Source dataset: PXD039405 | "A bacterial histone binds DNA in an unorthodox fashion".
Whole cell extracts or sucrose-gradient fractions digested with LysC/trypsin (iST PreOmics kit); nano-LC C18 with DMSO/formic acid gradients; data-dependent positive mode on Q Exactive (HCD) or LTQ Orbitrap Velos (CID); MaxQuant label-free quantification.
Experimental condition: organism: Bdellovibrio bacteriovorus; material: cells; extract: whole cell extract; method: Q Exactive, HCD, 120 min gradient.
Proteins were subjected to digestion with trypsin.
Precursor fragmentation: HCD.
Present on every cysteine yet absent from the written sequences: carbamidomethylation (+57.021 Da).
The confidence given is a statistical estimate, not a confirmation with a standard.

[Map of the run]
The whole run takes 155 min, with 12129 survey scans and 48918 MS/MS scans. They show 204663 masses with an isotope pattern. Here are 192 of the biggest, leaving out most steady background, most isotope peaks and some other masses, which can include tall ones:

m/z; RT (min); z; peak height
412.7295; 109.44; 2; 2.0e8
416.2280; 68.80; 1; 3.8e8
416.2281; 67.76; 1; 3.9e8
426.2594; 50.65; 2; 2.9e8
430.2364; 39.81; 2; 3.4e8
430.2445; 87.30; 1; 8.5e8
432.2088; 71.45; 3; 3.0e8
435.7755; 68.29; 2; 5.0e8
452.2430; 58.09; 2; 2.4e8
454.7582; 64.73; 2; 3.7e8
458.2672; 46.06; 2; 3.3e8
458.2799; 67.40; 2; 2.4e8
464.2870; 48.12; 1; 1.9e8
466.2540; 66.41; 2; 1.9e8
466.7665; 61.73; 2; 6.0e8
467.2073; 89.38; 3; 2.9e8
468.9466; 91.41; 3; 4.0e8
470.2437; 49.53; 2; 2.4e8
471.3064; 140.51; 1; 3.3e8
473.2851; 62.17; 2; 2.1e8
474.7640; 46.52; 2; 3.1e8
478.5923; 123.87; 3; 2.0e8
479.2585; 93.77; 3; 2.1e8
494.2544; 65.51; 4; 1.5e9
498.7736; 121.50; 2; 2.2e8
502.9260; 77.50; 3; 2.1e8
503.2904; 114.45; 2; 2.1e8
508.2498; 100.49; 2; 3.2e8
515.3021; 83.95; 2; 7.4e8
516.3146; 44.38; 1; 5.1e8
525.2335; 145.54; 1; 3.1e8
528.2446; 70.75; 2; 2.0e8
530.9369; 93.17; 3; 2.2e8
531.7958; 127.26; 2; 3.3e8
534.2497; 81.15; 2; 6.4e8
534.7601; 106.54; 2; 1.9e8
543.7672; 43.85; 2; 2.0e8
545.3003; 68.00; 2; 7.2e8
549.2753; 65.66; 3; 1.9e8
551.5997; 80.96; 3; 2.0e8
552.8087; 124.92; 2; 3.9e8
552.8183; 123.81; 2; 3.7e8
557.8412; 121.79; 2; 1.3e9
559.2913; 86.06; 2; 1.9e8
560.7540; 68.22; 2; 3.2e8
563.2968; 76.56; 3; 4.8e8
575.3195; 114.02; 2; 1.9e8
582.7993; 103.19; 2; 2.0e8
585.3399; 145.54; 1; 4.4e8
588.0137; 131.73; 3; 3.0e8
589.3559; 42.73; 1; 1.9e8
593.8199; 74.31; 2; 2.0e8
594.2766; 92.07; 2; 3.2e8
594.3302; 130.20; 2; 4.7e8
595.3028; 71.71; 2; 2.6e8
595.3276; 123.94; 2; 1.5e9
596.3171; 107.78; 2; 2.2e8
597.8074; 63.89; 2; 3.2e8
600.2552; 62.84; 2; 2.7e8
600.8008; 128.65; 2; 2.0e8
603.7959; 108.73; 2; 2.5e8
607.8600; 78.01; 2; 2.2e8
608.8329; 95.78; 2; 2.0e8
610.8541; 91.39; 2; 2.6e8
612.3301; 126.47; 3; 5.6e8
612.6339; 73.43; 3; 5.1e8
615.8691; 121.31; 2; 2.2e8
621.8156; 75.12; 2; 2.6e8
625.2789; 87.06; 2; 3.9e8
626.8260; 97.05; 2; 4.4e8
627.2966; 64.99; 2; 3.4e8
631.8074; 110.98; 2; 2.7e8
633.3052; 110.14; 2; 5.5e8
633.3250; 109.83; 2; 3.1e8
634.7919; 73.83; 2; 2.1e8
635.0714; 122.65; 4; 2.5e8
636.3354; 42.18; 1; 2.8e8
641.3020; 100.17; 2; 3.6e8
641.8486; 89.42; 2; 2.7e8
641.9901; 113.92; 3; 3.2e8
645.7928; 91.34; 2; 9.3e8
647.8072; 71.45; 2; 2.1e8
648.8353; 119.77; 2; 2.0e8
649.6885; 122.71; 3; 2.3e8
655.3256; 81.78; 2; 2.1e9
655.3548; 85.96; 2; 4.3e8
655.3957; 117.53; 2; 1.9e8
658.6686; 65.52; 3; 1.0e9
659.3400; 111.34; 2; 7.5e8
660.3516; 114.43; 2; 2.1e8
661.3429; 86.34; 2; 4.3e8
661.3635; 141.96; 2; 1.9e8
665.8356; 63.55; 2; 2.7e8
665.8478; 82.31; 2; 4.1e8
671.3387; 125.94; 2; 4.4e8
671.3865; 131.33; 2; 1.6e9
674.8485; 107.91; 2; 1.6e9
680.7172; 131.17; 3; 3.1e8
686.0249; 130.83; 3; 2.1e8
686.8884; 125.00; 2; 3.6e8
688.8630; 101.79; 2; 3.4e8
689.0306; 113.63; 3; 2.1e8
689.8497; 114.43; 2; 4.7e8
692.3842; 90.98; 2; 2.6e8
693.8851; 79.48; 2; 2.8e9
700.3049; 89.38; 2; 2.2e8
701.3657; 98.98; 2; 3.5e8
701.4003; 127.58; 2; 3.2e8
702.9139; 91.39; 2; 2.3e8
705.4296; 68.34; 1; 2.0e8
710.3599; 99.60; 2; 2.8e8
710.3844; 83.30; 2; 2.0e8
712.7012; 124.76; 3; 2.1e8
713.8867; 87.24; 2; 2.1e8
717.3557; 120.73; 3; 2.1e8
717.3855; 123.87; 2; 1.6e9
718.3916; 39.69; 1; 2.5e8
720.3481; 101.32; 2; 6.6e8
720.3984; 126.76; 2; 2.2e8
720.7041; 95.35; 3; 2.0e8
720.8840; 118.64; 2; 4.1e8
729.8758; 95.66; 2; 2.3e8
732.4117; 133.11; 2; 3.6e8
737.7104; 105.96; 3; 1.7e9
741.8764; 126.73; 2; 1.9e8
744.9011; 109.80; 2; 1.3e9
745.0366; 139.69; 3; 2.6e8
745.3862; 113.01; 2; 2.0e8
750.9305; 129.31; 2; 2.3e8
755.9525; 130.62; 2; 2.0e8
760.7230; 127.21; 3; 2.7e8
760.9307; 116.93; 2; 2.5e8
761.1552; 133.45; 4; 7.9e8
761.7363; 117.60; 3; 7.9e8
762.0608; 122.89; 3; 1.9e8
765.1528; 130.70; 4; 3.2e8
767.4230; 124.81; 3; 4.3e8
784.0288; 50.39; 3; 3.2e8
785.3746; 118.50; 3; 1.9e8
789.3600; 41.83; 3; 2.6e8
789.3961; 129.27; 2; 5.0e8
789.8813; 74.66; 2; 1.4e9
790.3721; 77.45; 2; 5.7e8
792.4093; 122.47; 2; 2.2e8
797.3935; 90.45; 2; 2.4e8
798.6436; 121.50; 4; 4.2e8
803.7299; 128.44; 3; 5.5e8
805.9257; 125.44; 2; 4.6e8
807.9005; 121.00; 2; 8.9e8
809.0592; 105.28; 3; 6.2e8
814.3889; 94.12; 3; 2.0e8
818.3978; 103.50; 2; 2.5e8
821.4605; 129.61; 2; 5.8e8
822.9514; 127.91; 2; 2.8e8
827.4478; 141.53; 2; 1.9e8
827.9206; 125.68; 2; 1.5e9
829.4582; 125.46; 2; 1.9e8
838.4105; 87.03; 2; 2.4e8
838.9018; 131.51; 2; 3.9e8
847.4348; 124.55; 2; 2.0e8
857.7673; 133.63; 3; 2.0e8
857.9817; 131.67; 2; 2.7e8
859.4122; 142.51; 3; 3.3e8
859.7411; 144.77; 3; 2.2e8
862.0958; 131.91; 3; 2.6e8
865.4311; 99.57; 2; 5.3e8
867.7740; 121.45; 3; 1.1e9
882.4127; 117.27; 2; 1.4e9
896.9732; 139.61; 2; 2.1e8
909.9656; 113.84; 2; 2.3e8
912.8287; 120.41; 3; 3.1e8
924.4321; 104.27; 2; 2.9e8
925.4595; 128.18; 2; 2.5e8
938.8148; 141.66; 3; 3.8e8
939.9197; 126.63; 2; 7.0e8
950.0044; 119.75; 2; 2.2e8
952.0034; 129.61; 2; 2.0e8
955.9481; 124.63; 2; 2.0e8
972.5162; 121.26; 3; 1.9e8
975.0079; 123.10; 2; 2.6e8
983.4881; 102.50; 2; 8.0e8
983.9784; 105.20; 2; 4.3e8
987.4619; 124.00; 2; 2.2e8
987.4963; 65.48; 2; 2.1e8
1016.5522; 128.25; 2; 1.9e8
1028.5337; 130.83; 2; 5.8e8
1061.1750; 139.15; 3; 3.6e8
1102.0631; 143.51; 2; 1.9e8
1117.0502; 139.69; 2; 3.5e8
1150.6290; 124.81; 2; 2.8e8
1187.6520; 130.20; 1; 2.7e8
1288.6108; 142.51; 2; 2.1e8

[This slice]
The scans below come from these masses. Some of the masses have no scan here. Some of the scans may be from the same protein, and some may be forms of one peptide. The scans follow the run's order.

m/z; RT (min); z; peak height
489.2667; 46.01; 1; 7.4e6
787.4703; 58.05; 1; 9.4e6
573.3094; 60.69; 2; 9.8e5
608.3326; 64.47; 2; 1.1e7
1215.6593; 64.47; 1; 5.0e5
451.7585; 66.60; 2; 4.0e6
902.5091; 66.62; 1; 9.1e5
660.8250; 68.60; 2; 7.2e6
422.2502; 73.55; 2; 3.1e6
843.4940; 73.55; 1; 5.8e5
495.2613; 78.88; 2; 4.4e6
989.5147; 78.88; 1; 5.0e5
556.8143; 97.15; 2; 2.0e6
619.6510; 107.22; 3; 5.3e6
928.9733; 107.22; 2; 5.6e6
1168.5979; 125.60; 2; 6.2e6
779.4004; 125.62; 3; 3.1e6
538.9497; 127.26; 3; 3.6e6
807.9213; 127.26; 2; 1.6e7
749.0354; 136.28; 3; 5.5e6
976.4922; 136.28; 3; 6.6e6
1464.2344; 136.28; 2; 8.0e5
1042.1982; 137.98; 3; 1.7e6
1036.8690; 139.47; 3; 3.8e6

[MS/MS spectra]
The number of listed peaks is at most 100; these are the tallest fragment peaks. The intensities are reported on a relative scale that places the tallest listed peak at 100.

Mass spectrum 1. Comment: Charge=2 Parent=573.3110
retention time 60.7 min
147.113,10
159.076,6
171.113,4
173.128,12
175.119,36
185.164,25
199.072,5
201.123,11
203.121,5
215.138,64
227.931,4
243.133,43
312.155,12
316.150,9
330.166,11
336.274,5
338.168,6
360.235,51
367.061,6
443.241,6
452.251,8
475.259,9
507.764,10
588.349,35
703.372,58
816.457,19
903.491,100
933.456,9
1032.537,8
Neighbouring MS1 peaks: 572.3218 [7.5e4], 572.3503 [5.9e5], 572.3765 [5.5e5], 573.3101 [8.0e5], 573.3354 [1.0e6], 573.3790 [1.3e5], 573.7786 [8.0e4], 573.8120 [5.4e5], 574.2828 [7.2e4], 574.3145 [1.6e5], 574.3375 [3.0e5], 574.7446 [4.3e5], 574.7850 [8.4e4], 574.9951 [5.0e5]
Match: LESLDLDGKR
How sure: 99%
Source protein: DUF2066 domain-containing protein (Bd2077, Q6MLD5)
Fragment matches:
173.128	internal SL-28
175.119	y1
201.123	internal SL
215.138	a2
243.133	b2
312.155	b3-18
316.150	internal SLD
330.166	b3
360.235	y3
443.241	y8-18^2
452.251	y8^2
475.259	y4
507.764	y9-18^2
588.349	y5
703.372	y6
816.457	y7
903.491	y8
1032.537	y9

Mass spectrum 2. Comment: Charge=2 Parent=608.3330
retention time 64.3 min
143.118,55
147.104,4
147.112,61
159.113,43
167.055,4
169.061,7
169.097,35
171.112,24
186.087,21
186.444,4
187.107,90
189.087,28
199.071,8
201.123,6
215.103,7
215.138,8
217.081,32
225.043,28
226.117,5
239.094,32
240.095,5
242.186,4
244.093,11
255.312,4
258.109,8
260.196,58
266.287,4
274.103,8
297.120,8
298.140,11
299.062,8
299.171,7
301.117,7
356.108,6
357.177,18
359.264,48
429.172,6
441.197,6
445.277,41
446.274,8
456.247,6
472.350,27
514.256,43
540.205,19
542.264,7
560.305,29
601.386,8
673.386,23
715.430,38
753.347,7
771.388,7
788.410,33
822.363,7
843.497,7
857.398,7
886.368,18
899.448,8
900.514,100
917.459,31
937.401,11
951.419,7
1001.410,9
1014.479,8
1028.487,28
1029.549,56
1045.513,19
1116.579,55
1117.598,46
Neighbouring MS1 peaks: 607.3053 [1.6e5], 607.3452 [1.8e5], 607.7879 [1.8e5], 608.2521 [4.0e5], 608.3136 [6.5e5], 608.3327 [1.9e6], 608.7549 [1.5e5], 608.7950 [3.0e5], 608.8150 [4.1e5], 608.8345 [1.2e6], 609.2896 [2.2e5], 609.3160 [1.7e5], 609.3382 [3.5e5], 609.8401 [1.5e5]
Match: VSEGQNEIVLK
How sure: 99%
Source protein: DUF2066 domain-containing protein (Bd2077, Q6MLD5)
Fragment matches:
147.112	y1
159.113	a2
169.097	b2-18
186.087	internal GQ
187.107	b2
189.087	internal SE-28
199.071	internal SE-18
217.081	internal SE
242.186	y2-18
244.093	internal NE
260.196	y2
274.103	internal SEG
298.140	b3-18
357.177	internal NEI
359.264	y3
429.172	internal EGQN
456.247	internal NEIV
472.350	y4
601.386	y5
715.430	y6
843.497	y7
857.398	b8
900.514	y8
1029.549	y9
1116.579	y10
Probable second peptide in the scan: AVQEDLDGQIK (2+), giving b2 171.112, b3 299.171, y4 445.277, y5 560.305, y6 673.386, y7 788.410, y8 917.459, y9 1045.513

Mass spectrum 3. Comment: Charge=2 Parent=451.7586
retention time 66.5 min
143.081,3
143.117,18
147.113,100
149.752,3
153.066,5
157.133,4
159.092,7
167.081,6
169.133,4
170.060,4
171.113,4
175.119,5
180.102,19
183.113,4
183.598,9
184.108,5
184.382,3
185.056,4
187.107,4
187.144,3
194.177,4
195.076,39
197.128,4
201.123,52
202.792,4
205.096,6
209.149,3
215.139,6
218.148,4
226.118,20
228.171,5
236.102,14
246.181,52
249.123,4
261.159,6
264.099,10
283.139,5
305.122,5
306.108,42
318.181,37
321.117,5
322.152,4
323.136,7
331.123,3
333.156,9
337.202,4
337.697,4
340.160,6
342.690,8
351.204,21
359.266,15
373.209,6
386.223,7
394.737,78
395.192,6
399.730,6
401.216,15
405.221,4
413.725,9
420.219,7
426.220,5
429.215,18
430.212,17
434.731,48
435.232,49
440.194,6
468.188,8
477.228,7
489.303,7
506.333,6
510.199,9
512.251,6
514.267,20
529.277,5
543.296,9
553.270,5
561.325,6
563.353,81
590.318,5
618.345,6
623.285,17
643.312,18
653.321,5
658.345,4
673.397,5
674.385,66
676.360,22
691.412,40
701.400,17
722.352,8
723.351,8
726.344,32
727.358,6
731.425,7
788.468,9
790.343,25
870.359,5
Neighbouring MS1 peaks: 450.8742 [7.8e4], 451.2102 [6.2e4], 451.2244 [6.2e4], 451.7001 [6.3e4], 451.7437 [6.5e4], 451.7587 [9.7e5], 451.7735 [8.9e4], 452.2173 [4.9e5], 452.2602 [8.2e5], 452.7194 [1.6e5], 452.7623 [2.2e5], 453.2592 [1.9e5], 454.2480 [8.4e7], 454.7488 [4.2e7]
Match: NPQGFLVK
How sure: 99%
Source protein: DUF2066 domain-containing protein (Bd2077, Q6MLD5)
Fragment matches:
147.113	y1
184.108	a2
195.076	b2-17
228.171	y2-18
246.181	y2
283.139	internal PQG
318.181	internal GFL
322.152	b3-18
323.136	b3-17
333.156	internal QGF
337.697	y6-17^2
340.160	b3
359.266	y3
386.223	y7-17^2
394.737	y7^2
489.303	y4-17
506.333	y4
543.296	internal PQGFL
563.353	y5
674.385	y6-17
691.412	y6
788.468	y7

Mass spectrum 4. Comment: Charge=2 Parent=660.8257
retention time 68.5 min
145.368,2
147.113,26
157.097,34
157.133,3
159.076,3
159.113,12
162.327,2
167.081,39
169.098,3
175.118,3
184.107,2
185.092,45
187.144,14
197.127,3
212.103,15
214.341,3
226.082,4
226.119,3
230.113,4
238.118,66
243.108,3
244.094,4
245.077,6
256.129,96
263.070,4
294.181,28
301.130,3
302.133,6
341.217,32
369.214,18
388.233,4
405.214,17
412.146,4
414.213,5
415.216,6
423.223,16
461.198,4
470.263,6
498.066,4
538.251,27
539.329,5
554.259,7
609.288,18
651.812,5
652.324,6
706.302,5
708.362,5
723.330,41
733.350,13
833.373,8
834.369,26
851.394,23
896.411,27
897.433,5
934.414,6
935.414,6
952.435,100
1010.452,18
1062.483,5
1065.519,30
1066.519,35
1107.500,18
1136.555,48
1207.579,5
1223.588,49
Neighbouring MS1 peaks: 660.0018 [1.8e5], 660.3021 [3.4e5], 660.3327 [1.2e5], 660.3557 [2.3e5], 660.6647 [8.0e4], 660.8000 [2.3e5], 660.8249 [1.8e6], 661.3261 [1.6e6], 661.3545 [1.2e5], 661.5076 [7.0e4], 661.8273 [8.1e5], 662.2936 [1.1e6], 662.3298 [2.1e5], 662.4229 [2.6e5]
Match: PSALTQNADEFK
How sure: 99%
Source protein: DUF2066 domain-containing protein (Bd2077, Q6MLD5)
Fragment matches:
147.113	y1
157.097	a2
159.076	internal SA
167.081	b2-18
185.092	b2
212.103	internal TQ-18
230.113	internal TQ
238.118	b3-18
243.108	internal QN
245.077	internal DE
256.129	b3
294.181	y2
341.217	a4
369.214	b4
405.214	y3-18
423.223	y3
470.263	b5
538.251	y4
609.288	y5
706.302	y6-17
723.330	y6
833.373	y7-18
834.369	y7-17
851.394	y7
935.414	y8-17
952.435	y8
1065.519	y9
1066.519	y9 isotope
1136.555	y10
1223.588	y11

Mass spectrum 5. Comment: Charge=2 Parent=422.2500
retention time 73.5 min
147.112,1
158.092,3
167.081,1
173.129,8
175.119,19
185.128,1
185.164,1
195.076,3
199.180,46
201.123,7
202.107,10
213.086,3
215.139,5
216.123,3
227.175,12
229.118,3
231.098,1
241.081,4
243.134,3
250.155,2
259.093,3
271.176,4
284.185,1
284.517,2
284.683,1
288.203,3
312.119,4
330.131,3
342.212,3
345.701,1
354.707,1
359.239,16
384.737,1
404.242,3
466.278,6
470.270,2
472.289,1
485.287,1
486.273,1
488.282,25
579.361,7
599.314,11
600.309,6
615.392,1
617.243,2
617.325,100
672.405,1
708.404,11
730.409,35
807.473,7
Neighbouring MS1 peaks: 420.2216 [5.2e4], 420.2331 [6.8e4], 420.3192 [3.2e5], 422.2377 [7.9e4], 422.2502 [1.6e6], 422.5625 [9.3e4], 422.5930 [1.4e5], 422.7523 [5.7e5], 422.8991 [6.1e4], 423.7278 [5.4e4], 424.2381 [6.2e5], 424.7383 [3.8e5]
Match: LLEEALR
How sure: 99%
Source protein: DUF2066 domain-containing protein (Bd2077, Q6MLD5) (or a close relative)
Fragment matches:
158.092	y1-17
175.119	y1
185.128	internal AL
199.180	a2
215.139	internal LE-28
227.175	b2
243.134	internal LE
271.176	y2-17
288.203	y2
312.119	internal EEA-18
330.131	internal EEA
342.212	y3-17
359.239	y3
470.270	y4-18
488.282	y4
599.314	y5-18
617.325	y5
730.409	y6
Probable second peptide in the scan: EESLVEIYKR (3+), giving b2 259.093, y3 466.278, y4 579.361, y5 708.404, y6 807.473

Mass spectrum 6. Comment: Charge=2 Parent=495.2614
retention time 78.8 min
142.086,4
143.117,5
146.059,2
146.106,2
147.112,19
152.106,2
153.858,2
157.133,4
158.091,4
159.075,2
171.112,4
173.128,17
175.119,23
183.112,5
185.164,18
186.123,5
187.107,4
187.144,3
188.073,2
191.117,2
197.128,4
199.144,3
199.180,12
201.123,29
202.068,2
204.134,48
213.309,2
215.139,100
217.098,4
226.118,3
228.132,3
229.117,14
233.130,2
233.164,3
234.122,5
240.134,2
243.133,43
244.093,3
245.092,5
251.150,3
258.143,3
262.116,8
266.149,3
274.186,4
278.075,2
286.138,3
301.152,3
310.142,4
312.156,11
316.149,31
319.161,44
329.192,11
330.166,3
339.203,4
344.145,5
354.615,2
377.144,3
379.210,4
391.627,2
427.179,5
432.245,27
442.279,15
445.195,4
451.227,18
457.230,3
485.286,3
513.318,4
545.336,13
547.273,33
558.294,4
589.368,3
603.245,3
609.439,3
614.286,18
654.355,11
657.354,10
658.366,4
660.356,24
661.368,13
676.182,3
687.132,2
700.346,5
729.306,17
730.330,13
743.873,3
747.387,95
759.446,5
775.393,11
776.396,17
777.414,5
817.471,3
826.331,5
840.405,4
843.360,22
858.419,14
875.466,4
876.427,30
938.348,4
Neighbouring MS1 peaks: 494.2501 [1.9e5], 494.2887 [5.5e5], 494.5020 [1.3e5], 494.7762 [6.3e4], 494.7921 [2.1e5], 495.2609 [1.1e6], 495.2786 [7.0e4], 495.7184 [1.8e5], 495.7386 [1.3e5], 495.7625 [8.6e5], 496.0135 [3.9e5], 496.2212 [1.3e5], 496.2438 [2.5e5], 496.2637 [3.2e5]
Against scan 1, the neutral mass is about 156.10 Da lighter. The peaks in common include that scan's b2 and b3. Shifted by that mass: scan 1's y3 to 204.134 (y2 here), y4 to 319.161 (y3 here), y5 to 432.245 (y4 here), y6 to 547.273 (y5 here), y7 to 660.356 (y6 here).
Match: LESLDLDGK
How sure: 99%
Source protein: DUF2066 domain-containing protein (Bd2077, Q6MLD5)
Fragment matches:
147.112	y1
173.128	internal SL-28
183.112	internal SL-18
186.123	y2-18
187.107	y2-17
201.123	internal SL
204.134	y2
215.139	a2
229.117	internal LD
243.133	b2
286.138	internal LDG
301.152	y3-18
312.156	b3-18
316.149	internal SLD
319.161	y3
330.166	b3
344.145	internal DLD
432.245	y4
445.195	internal ESLD
457.230	internal LDLD
547.273	y5
660.356	y6
747.387	y7
858.419	y8-18
876.427	y8

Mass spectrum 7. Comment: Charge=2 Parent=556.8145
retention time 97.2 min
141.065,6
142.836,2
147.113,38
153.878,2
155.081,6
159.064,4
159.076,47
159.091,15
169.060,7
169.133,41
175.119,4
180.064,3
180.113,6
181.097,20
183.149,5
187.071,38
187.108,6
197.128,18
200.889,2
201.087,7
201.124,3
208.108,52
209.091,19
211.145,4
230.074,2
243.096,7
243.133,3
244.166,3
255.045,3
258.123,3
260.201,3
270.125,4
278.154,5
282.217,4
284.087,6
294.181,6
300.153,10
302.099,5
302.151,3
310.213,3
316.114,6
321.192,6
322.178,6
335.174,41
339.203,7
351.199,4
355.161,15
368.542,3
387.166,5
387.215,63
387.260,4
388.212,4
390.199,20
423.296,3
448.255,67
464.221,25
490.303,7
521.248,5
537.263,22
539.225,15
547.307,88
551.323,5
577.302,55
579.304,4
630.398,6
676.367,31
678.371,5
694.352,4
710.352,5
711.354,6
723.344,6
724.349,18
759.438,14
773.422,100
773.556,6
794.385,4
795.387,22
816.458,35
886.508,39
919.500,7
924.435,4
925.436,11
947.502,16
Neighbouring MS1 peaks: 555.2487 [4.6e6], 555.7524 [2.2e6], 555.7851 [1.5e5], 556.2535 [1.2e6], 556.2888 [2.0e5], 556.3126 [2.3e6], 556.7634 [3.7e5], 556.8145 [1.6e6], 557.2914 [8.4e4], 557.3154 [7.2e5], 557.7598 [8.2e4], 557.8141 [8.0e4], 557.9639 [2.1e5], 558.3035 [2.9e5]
Match: QPLPVLEGMK picked at isotope +1
How sure: 99%
Source protein: DUF2066 domain-containing protein (Bd2077, Q6MLD5)
Fragment matches:
147.113	y1
159.076	internal EG-28
169.060	internal EG-18
169.133	internal PV-28
183.149	internal PL-28
187.071	internal EG
197.128	internal PV
208.108	b2-18
209.091	b2-17
211.145	internal PL
243.133	internal LE
278.154	y2
300.153	internal LEG
310.213	internal LPV
321.192	b3-18
322.178	b3-17
335.174	y3
339.203	b3
387.215	y7^2
423.296	internal LPVL
464.221	y4
547.307	parent-18^2
577.302	y5
630.398	b6-18
676.367	y6
759.438	b7-18
773.422	y7
816.458	b8-18
886.508	y8
947.502	b9-18

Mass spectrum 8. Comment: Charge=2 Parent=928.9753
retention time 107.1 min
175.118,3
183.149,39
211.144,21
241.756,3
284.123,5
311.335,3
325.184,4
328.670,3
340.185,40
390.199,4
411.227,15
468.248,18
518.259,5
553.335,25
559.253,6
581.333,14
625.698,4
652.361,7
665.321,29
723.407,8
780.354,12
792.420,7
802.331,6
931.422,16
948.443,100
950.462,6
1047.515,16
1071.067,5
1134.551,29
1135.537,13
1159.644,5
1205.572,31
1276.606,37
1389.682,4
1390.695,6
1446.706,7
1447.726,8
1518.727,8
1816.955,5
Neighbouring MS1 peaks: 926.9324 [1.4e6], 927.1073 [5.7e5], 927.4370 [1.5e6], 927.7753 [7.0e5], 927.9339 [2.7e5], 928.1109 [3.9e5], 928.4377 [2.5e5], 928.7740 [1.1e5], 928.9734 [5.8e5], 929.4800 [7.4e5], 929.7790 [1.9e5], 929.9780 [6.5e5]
Match: PIEAGLAASVPADFQNEK
How sure: 99%
Source protein: DUF2066 domain-containing protein (Bd2077, Q6MLD5)
Fragment matches:
183.149	a2
211.144	b2
284.123	internal PAD
340.185	b3
390.199	y3
411.227	b4
468.248	b5
518.259	y4
553.335	a6
559.253	y10-17^2
581.333	b6
652.361	b7
665.321	y5
723.407	b8
780.354	y6
792.420	b9-18
931.422	y8-17
948.443	y8
1047.515	y9
1134.551	y10
1205.572	y11
1276.606	y12
1389.682	y13
1390.695	y13 isotope
1446.706	y14

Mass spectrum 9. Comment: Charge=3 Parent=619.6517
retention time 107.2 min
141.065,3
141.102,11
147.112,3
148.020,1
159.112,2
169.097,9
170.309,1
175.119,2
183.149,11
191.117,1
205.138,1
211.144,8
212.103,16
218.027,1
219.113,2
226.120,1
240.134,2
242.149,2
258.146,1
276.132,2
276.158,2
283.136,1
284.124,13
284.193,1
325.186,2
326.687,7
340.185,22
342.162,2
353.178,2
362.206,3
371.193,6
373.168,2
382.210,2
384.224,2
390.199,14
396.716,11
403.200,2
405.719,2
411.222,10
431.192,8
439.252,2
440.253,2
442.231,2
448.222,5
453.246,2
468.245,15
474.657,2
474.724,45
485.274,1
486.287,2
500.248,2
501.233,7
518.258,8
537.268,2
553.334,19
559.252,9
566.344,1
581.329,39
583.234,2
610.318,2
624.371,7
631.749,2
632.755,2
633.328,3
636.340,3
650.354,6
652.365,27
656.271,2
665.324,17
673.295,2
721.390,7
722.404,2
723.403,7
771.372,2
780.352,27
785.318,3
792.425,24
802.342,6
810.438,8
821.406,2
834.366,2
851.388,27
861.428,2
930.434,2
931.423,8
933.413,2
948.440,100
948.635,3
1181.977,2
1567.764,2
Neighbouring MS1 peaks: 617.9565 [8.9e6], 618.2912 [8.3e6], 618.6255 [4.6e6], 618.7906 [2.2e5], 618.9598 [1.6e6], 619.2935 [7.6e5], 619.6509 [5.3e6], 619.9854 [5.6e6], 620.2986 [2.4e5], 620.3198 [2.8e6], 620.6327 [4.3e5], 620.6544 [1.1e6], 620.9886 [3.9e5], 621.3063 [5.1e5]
Same neutral mass as scan 8, in a different charge state and at about the same time. Shared peaks include that scan's b6, b7, b8, y3, y4, y5, y6 and y8.
Match: PIEAGLAASVPADFQNEK
How sure: 99%
Source protein: DUF2066 domain-containing protein (Bd2077, Q6MLD5)
Fragment matches:
141.102	internal PA-28
147.112	y1
169.097	internal PA
183.149	a2
211.144	b2
242.149	internal AGL
258.146	y2-18
276.132	internal FQ
276.158	y2
284.124	internal PAD
340.185	b3
371.193	internal IEAG
373.168	y3-17
390.199	y3
411.222	b4
431.192	internal PADF
440.253	a5
468.245	b5
474.724	y8^2
500.248	y4-18
501.233	y4-17
518.258	y4
553.334	a6
559.252	internal PADFQ
581.329	b6
624.371	a7
652.365	b7
665.324	y5
673.295	internal PADFQN
723.403	b8
780.352	y6
792.425	b9-18
810.438	b9
834.366	y7-17
851.388	y7
930.434	y8-18
931.423	y8-17
948.440	y8

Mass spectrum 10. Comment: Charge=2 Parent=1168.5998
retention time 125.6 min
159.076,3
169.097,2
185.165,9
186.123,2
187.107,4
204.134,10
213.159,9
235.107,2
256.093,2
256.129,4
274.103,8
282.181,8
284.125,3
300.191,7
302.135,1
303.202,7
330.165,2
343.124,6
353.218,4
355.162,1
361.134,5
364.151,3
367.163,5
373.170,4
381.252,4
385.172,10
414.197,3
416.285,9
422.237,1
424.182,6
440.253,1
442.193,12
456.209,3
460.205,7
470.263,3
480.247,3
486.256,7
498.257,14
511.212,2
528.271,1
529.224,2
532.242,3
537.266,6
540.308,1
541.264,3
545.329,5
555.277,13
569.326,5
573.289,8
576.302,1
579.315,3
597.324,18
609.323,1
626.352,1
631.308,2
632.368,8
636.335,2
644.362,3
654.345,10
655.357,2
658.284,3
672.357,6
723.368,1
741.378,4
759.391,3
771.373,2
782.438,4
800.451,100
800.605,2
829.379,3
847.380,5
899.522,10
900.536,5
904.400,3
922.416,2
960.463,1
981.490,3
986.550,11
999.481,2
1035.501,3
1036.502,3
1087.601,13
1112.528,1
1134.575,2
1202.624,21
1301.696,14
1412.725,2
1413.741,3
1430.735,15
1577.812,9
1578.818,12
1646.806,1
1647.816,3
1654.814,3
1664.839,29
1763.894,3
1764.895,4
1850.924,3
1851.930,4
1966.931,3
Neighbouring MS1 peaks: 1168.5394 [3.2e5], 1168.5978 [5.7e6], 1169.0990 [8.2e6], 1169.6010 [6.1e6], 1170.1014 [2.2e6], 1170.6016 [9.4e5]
Match: LVSADSVSFEVDTSVPASELVGK
How sure: 99%
Source protein: DUF2066 domain-containing protein (Bd2077, Q6MLD5)
Fragment matches:
159.076	internal SA
169.097	internal PA
185.165	a2
186.123	y2-18
187.107	y2-17
204.134	y2
213.159	b2
235.107	internal SF
256.093	internal SAD-18
256.129	internal PAS
274.103	internal SAD
282.181	b3-18
284.125	internal DSV-18
300.191	b3
302.135	internal DSV
303.202	y3
330.165	internal SEL
353.218	b4-18
361.134	internal SADS
364.151	internal SFE
373.170	internal VSAD
385.172	internal PASE
416.285	y4
486.256	b5
498.257	internal PASEL
545.329	y5
555.277	b6-18
573.289	b6
597.324	internal PASELV
632.368	y6
644.362	a7
654.345	b7-18
672.357	b7
741.378	b8-18
759.391	b8
782.438	y8-18
800.451	y8
899.522	y9
986.550	y10
1035.501	b10
1036.502	b10 isotope
1087.601	y11
1134.575	b11
1202.624	y12
1301.696	y13
1412.725	y14-18
1430.735	y14
1577.812	y15
1578.818	y15 isotope
1647.816	y16-17
1664.839	y16
1763.894	y17
1764.895	y17 isotope
1850.924	y18
1851.930	y18 isotope

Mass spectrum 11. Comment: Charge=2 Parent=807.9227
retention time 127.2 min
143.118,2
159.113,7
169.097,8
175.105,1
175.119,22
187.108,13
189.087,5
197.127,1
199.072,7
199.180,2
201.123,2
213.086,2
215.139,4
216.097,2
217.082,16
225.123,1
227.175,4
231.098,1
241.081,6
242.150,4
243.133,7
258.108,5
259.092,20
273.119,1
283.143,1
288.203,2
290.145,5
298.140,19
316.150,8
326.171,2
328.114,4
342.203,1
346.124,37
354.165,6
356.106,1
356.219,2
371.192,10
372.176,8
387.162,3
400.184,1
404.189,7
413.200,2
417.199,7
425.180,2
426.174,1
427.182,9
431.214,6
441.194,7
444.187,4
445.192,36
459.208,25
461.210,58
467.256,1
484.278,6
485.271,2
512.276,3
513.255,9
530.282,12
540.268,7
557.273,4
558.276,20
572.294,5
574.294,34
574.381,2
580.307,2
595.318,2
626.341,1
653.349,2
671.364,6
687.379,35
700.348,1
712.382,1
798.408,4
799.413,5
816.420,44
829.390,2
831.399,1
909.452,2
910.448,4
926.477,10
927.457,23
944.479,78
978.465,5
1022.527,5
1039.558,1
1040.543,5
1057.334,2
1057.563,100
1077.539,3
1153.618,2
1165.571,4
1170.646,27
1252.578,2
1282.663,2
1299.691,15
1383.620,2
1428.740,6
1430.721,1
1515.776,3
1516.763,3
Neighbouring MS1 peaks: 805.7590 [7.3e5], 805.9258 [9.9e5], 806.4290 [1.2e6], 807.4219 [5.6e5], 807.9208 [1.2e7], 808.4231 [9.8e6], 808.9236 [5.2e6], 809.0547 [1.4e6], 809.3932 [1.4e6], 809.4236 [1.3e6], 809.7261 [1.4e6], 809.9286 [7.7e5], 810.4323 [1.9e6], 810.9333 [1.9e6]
Match: VSEEIIQELIGNDR
How sure: 99%
Source protein: DUF2066 domain-containing protein (Bd2077, Q6MLD5)
Fragment matches:
159.113	a2
169.097	b2-18
175.119	y1
187.108	b2
189.087	internal SE-28
199.072	internal SE-18
199.180	internal II-28
215.139	internal EI-28
217.082	internal SE
225.123	internal EI-18
227.175	internal II
231.098	internal EE-28
241.081	internal EE-18
242.150	internal IQ
243.133	internal EI
258.108	internal QE
259.092	internal EE
273.119	y2-17
290.145	y2
298.140	b3-18
316.150	b3
328.114	internal SEE-18
346.124	internal SEE
354.165	internal EEI-18
356.219	internal EII
371.192	internal IQE
372.176	internal EEI
387.162	y3-17
400.184	internal IGND
404.189	y3
417.199	a4
427.182	b4-18
444.187	y4-17
445.192	b4
459.208	internal SEEI
461.210	y4
484.278	internal EIIQ
530.282	a5
540.268	b5-18
557.273	y5-17
558.276	b5
574.294	y5
653.349	b6-18
671.364	b6
687.379	y6
798.408	y7-18
799.413	b7
816.420	y7
910.448	b8-18
926.477	y8-18
927.457	y8-17
944.479	y8
1039.558	y9-18
1040.543	y9-17
1057.563	y9
1153.618	y10-17
1170.646	y10
1282.663	y11-17
1299.691	y11
1428.740	y12
1515.776	y13

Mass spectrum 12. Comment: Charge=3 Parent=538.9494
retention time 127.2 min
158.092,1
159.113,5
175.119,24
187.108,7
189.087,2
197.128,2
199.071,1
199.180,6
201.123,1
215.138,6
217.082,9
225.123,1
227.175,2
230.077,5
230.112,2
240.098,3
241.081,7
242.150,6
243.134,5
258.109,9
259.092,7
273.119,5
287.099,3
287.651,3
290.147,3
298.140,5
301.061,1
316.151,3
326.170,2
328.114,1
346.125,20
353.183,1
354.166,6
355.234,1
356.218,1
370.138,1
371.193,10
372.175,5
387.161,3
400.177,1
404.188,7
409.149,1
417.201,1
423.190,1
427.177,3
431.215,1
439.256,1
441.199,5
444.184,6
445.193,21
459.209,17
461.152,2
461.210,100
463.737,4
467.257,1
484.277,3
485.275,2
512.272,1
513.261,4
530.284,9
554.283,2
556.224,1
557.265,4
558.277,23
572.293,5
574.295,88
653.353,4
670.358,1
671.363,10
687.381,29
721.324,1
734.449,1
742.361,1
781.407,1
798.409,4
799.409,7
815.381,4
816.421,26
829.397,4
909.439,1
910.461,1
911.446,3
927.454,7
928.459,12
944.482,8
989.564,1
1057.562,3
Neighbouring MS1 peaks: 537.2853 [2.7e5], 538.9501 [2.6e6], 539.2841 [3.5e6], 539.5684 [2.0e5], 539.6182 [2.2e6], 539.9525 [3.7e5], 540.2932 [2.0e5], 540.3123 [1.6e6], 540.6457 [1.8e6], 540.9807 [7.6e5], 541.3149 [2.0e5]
Same neutral mass as scan 11, in a different charge state and at about the same time. Recurring here: that scan's y2, y3, y4, y5, y6, y7, y8 and y9.
Match: VSEEIIQELIGNDR
How sure: 99%
Source protein: DUF2066 domain-containing protein (Bd2077, Q6MLD5)
Fragment matches:
158.092	y1-17
159.113	a2
175.119	y1
187.108	b2
189.087	internal SE-28
199.071	internal SE-18
199.180	internal II-28
215.138	internal EI-28
217.082	internal SE
225.123	internal EI-18
227.175	internal II
230.077	internal ND
230.112	internal QE-28
240.098	internal QE-18
241.081	internal EE-18
242.150	internal IQ
243.134	internal EI
258.109	internal QE
259.092	internal EE
273.119	y2-17
287.099	internal GND
287.651	y5^2
290.147	y2
298.140	b3-18
316.151	b3
328.114	internal SEE-18
346.125	internal SEE
353.183	internal IQE-18
354.166	internal EEI-18
355.234	internal IIQ
356.218	internal EII
371.193	internal IQE
372.175	internal EEI
387.161	y3-17
404.188	y3
417.201	a4
444.184	y4-17
445.193	b4
459.209	internal SEEI
461.210	y4
463.737	y8-18^2
484.277	internal EIIQ
530.284	a5
557.265	y5-17
558.277	b5
574.295	y5
653.353	b6-18
670.358	y6-17
671.363	b6
687.381	y6
781.407	b7-18
798.409	y7-18
816.421	y7
910.461	b8-18
911.446	b8-17
927.454	y8-17
928.459	b8
944.482	y8
1057.562	y9

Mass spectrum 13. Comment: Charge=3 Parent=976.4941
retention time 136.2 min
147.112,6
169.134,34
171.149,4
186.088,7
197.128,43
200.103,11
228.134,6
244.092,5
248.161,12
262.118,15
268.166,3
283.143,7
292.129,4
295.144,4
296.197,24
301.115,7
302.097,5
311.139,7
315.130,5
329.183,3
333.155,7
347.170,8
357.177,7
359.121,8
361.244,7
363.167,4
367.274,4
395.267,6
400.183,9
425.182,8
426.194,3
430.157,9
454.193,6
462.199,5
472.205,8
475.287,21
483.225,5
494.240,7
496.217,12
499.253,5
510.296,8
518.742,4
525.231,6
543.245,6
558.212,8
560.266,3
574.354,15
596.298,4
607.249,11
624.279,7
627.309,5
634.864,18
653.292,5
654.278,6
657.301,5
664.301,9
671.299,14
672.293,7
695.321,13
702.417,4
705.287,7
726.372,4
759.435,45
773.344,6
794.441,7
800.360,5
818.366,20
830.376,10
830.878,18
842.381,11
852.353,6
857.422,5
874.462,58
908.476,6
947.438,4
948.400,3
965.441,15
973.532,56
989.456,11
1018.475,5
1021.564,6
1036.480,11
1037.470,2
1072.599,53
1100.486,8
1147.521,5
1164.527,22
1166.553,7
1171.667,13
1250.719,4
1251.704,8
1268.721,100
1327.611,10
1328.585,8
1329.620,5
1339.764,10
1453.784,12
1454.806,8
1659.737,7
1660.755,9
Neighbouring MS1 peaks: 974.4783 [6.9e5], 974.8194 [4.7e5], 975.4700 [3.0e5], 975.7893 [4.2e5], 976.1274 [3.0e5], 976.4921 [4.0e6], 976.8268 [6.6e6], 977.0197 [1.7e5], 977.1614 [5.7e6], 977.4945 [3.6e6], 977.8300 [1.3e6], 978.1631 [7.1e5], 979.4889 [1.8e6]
Match: IGGEDAQFFAQYFNAPVVVDGQVNLTK
How sure: 99%
Source protein: DUF2066 domain-containing protein (Bd2077, Q6MLD5)
Fragment matches:
147.112	y1
169.134	internal PV-28
186.088	internal NA
197.128	internal PV
200.103	internal AQ
228.134	b3
244.092	internal GGE
248.161	y2
262.118	internal FN
268.166	internal APV
283.143	internal YF-28
292.129	internal QY
295.144	internal FF
296.197	internal PVV
301.115	internal DGQ
302.097	internal GED
311.139	internal YF
315.130	internal DAQ
329.183	a4
333.155	internal FNA
347.170	internal AQF
357.177	b4
359.121	internal GGED
361.244	y3
363.167	internal AQY
395.267	internal PVVV
400.183	internal VDGQ
425.182	internal YFN
454.193	b5-18
462.199	internal DAQF
472.205	b5
475.287	y4
494.240	internal AQFF
496.217	internal YFNA
510.296	internal PVVVD
525.231	b6-18
543.245	b6
574.354	y5
634.864	y12^2
653.292	b7-18
654.278	b7-17
671.299	b7
702.417	y6
759.435	y7
800.360	b8-18
818.366	b8
874.462	y8
947.438	b9-18
948.400	b9-17
965.441	b9
973.532	y9
1018.475	b10-18
1036.480	b10
1072.599	y10
1147.521	b11-17
1164.527	b11
1171.667	y11
1250.719	y12-18
1251.704	y12-17
1268.721	y12
1327.611	b12
1339.764	y13
1453.784	y14
1659.737	b15
1660.755	b15 isotope

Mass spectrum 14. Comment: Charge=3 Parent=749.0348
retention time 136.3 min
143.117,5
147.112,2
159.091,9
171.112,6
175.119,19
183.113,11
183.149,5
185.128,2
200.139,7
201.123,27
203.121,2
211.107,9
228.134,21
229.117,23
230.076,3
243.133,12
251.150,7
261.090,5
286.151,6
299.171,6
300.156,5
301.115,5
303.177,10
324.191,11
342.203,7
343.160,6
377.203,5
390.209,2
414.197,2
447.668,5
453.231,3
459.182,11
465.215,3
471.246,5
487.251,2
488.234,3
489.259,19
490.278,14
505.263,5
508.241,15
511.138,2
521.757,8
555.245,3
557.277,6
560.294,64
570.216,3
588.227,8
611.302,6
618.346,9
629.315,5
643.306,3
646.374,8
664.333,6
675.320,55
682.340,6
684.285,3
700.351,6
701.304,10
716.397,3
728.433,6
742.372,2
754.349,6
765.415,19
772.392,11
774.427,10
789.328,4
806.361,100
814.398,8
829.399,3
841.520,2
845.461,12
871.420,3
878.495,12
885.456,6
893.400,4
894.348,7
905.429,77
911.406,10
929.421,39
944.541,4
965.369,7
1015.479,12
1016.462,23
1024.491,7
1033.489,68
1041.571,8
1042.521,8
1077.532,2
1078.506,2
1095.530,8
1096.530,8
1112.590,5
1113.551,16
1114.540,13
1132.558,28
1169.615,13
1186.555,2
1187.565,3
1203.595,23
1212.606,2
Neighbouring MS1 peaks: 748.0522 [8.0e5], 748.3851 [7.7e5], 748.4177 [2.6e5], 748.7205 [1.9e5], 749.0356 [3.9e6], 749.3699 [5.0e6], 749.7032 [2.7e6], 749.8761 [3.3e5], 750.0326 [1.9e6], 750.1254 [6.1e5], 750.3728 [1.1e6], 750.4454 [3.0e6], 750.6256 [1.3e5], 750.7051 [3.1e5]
Match: EVLEGTANDLAVQVMDAWQR
How sure: 99%
Source protein: DUF2066 domain-containing protein (Bd2077, Q6MLD5)
Fragment matches:
143.117	internal AV-28
159.091	Imm-W
171.112	internal AV
175.119	y1
185.128	internal LA
200.139	internal VQ-28
201.123	a2
211.107	b2-18
228.134	internal VQ
229.117	b2
230.076	internal ND
243.133	internal LE
286.151	y2-17
299.171	internal AVQ
300.156	internal LEG
301.115	internal AND
303.177	y2
324.191	b3-18
342.203	b3
414.197	internal ANDL
453.231	b4-18
471.246	b4
489.259	y3
508.241	y8-18^2
560.294	y4
611.302	b6-18
629.315	b6
675.320	y5
682.340	b7-18
700.351	b7
789.328	y6-17
806.361	y6
814.398	b8
905.429	y7
911.406	b9-18
929.421	b9
1015.479	y8-18
1016.462	y8-17
1024.491	b10-18
1033.489	y8
1095.530	b11-18
1096.530	b11-18 isotope
1113.551	b11
1114.540	y9-18
1132.558	y9
1203.595	y10
1212.606	b12
Probable second peptide in the scan: IDNLFIELDGPEIPIGDGSAR (3+), giving b3 343.160, y4 390.209, b6 716.397, y8 772.392

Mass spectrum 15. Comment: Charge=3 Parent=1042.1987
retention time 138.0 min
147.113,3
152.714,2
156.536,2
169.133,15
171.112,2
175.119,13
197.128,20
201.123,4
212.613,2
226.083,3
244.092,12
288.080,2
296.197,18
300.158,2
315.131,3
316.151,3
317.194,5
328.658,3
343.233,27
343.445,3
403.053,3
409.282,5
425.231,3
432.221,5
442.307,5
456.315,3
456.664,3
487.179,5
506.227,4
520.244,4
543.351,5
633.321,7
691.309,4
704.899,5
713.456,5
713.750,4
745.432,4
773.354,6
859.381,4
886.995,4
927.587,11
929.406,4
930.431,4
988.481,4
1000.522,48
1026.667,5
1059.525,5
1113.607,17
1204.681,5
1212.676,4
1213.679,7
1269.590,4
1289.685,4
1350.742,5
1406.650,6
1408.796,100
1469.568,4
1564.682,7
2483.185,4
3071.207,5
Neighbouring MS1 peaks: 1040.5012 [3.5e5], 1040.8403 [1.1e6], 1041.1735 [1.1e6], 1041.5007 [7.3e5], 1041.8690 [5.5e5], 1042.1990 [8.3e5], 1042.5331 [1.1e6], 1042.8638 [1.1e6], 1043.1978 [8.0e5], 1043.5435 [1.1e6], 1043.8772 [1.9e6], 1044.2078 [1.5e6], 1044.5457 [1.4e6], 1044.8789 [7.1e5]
Match: QM[+15.9949]LQDNSLLNENEAVPVVLPLVSWQDR picked at isotope +1
How sure: 90%
Source protein: DUF2066 domain-containing protein (Bd2077, Q6MLD5)
Fragment matches:
169.133	internal VP-28
171.112	internal AV
175.119	y1
197.128	internal VP
201.123	internal SL
244.092	internal QD
296.197	internal VPV
300.158	internal EAV
315.131	internal NEA
409.282	internal PVVL
487.179	internal NENE
704.899	y12^2
745.432	y13-18^2
773.354	y6-17
929.406	b8-17
1000.522	y8
1113.607	y9
1212.676	y10
1213.679	y10 isotope
1408.796	y12

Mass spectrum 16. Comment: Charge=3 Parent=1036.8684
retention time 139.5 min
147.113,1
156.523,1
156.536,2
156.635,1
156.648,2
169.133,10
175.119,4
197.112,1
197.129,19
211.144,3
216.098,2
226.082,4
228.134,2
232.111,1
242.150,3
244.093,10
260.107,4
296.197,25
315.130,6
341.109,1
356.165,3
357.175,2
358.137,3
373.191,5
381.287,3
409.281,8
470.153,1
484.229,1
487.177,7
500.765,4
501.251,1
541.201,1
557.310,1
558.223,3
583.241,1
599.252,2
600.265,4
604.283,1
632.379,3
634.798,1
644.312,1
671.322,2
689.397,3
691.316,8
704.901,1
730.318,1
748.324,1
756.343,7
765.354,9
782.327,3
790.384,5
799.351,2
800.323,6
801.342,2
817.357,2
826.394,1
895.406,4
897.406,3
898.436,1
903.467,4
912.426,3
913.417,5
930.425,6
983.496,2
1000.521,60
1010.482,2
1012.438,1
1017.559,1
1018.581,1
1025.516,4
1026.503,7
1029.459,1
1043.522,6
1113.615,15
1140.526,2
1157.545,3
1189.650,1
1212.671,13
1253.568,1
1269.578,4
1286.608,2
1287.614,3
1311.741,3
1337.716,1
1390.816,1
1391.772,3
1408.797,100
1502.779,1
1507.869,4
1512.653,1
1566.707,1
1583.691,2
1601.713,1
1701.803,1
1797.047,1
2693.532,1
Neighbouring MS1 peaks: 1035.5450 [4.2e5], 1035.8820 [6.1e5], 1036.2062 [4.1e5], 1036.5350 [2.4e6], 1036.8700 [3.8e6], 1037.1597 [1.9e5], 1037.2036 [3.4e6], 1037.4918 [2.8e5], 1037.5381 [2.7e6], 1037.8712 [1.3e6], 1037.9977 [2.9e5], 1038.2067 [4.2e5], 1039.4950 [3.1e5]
Match: QMLQDNSLLNENEAVPVVLPLVSWQDR picked at isotope +1
How sure: 98%
Source protein: DUF2066 domain-containing protein (Bd2077, Q6MLD5)
Fragment matches:
169.133	internal VP-28
175.119	y1
197.129	internal VP
211.144	internal LP
216.098	internal QD-28
228.134	internal LN
232.111	a2
242.150	internal LQ
244.093	internal QD
260.107	b2
296.197	internal VPV
315.130	internal NEA
356.165	b3-17
357.175	internal LQD
358.137	internal QDN
373.191	b3
409.281	internal PVVL
484.229	b4-17
487.177	internal NENE
500.765	y8^2
501.251	b4
557.310	y9^2
599.252	b5-17
604.283	y4
691.316	y5
704.901	y12^2
730.318	b6
790.384	y6
799.351	b7-18
800.323	b7-17
817.357	b7
903.467	y7
912.426	b8-18
913.417	b8-17
930.425	b8
983.496	y8-17
1000.521	y8
1025.516	b9-18
1026.503	b9-17
1043.522	b9
1113.615	y9
1140.526	b10-17
1189.650	y21^2
1212.671	y10
1269.578	b11-17
1286.608	b11
1287.614	b11 isotope
1311.741	y11
1391.772	y12-17
1408.797	y12
1507.869	y13
1512.653	b13-17
1583.691	b14-17

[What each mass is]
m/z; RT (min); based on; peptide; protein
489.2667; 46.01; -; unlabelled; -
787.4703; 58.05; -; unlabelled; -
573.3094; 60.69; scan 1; LESLDLDGKR; DUF2066 domain-containing protein (Q6MLD5)
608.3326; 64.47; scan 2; VSEGQNEIVLK; DUF2066 domain-containing protein (Q6MLD5)
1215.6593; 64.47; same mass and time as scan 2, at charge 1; VSEGQNEIVLK; DUF2066 domain-containing protein (Q6MLD5)
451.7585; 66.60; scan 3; NPQGFLVK; DUF2066 domain-containing protein (Q6MLD5)
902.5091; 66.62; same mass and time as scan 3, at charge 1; NPQGFLVK; DUF2066 domain-containing protein (Q6MLD5)
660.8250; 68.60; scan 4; PSALTQNADEFK; DUF2066 domain-containing protein (Q6MLD5)
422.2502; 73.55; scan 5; LLEEALR; DUF2066 domain-containing protein (Q6MLD5) (or a close relative)
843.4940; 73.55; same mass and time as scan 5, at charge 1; LLEEALR; DUF2066 domain-containing protein (Q6MLD5) (or a close relative)
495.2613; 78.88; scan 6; LESLDLDGK; DUF2066 domain-containing protein (Q6MLD5)
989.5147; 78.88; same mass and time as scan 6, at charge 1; LESLDLDGK; DUF2066 domain-containing protein (Q6MLD5)
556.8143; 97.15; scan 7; QPLPVLEGMK picked at isotope +1; DUF2066 domain-containing protein (Q6MLD5)
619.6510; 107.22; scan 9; PIEAGLAASVPADFQNEK; DUF2066 domain-containing protein (Q6MLD5)
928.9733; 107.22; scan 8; PIEAGLAASVPADFQNEK; DUF2066 domain-containing protein (Q6MLD5)
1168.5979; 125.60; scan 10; LVSADSVSFEVDTSVPASELVGK; DUF2066 domain-containing protein (Q6MLD5)
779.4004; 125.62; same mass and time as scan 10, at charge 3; LVSADSVSFEVDTSVPASELVGK; DUF2066 domain-containing protein (Q6MLD5)
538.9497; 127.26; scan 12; VSEEIIQELIGNDR; DUF2066 domain-containing protein (Q6MLD5)
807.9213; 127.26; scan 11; VSEEIIQELIGNDR; DUF2066 domain-containing protein (Q6MLD5)
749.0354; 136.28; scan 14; EVLEGTANDLAVQVMDAWQR; DUF2066 domain-containing protein (Q6MLD5)
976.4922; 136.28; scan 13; IGGEDAQFFAQYFNAPVVVDGQVNLTK; DUF2066 domain-containing protein (Q6MLD5)
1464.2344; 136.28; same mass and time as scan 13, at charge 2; IGGEDAQFFAQYFNAPVVVDGQVNLTK; DUF2066 domain-containing protein (Q6MLD5)
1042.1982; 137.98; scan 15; QM[+15.9949]LQDNSLLNENEAVPVVLPLVSWQDR picked at isotope +1; DUF2066 domain-containing protein (Q6MLD5)
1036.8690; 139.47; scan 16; QMLQDNSLLNENEAVPVVLPLVSWQDR picked at isotope +1; DUF2066 domain-containing protein (Q6MLD5)

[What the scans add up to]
- Scans 1, 2, 3, 4, 5, 6, 7, 8, 9, 10, 11, 12, 13, 14, 15 and 16: 13 peptides of DUF2066 domain-containing protein (Bd2077, Q6MLD5). These scans cover residues 55-68, 93-104, 118-144, 159-166, 170-176, 189-233, 280-299, 315-324, 341-373 and 377-387 of its 390 residues. 1 of the peptides could also come from a close relative.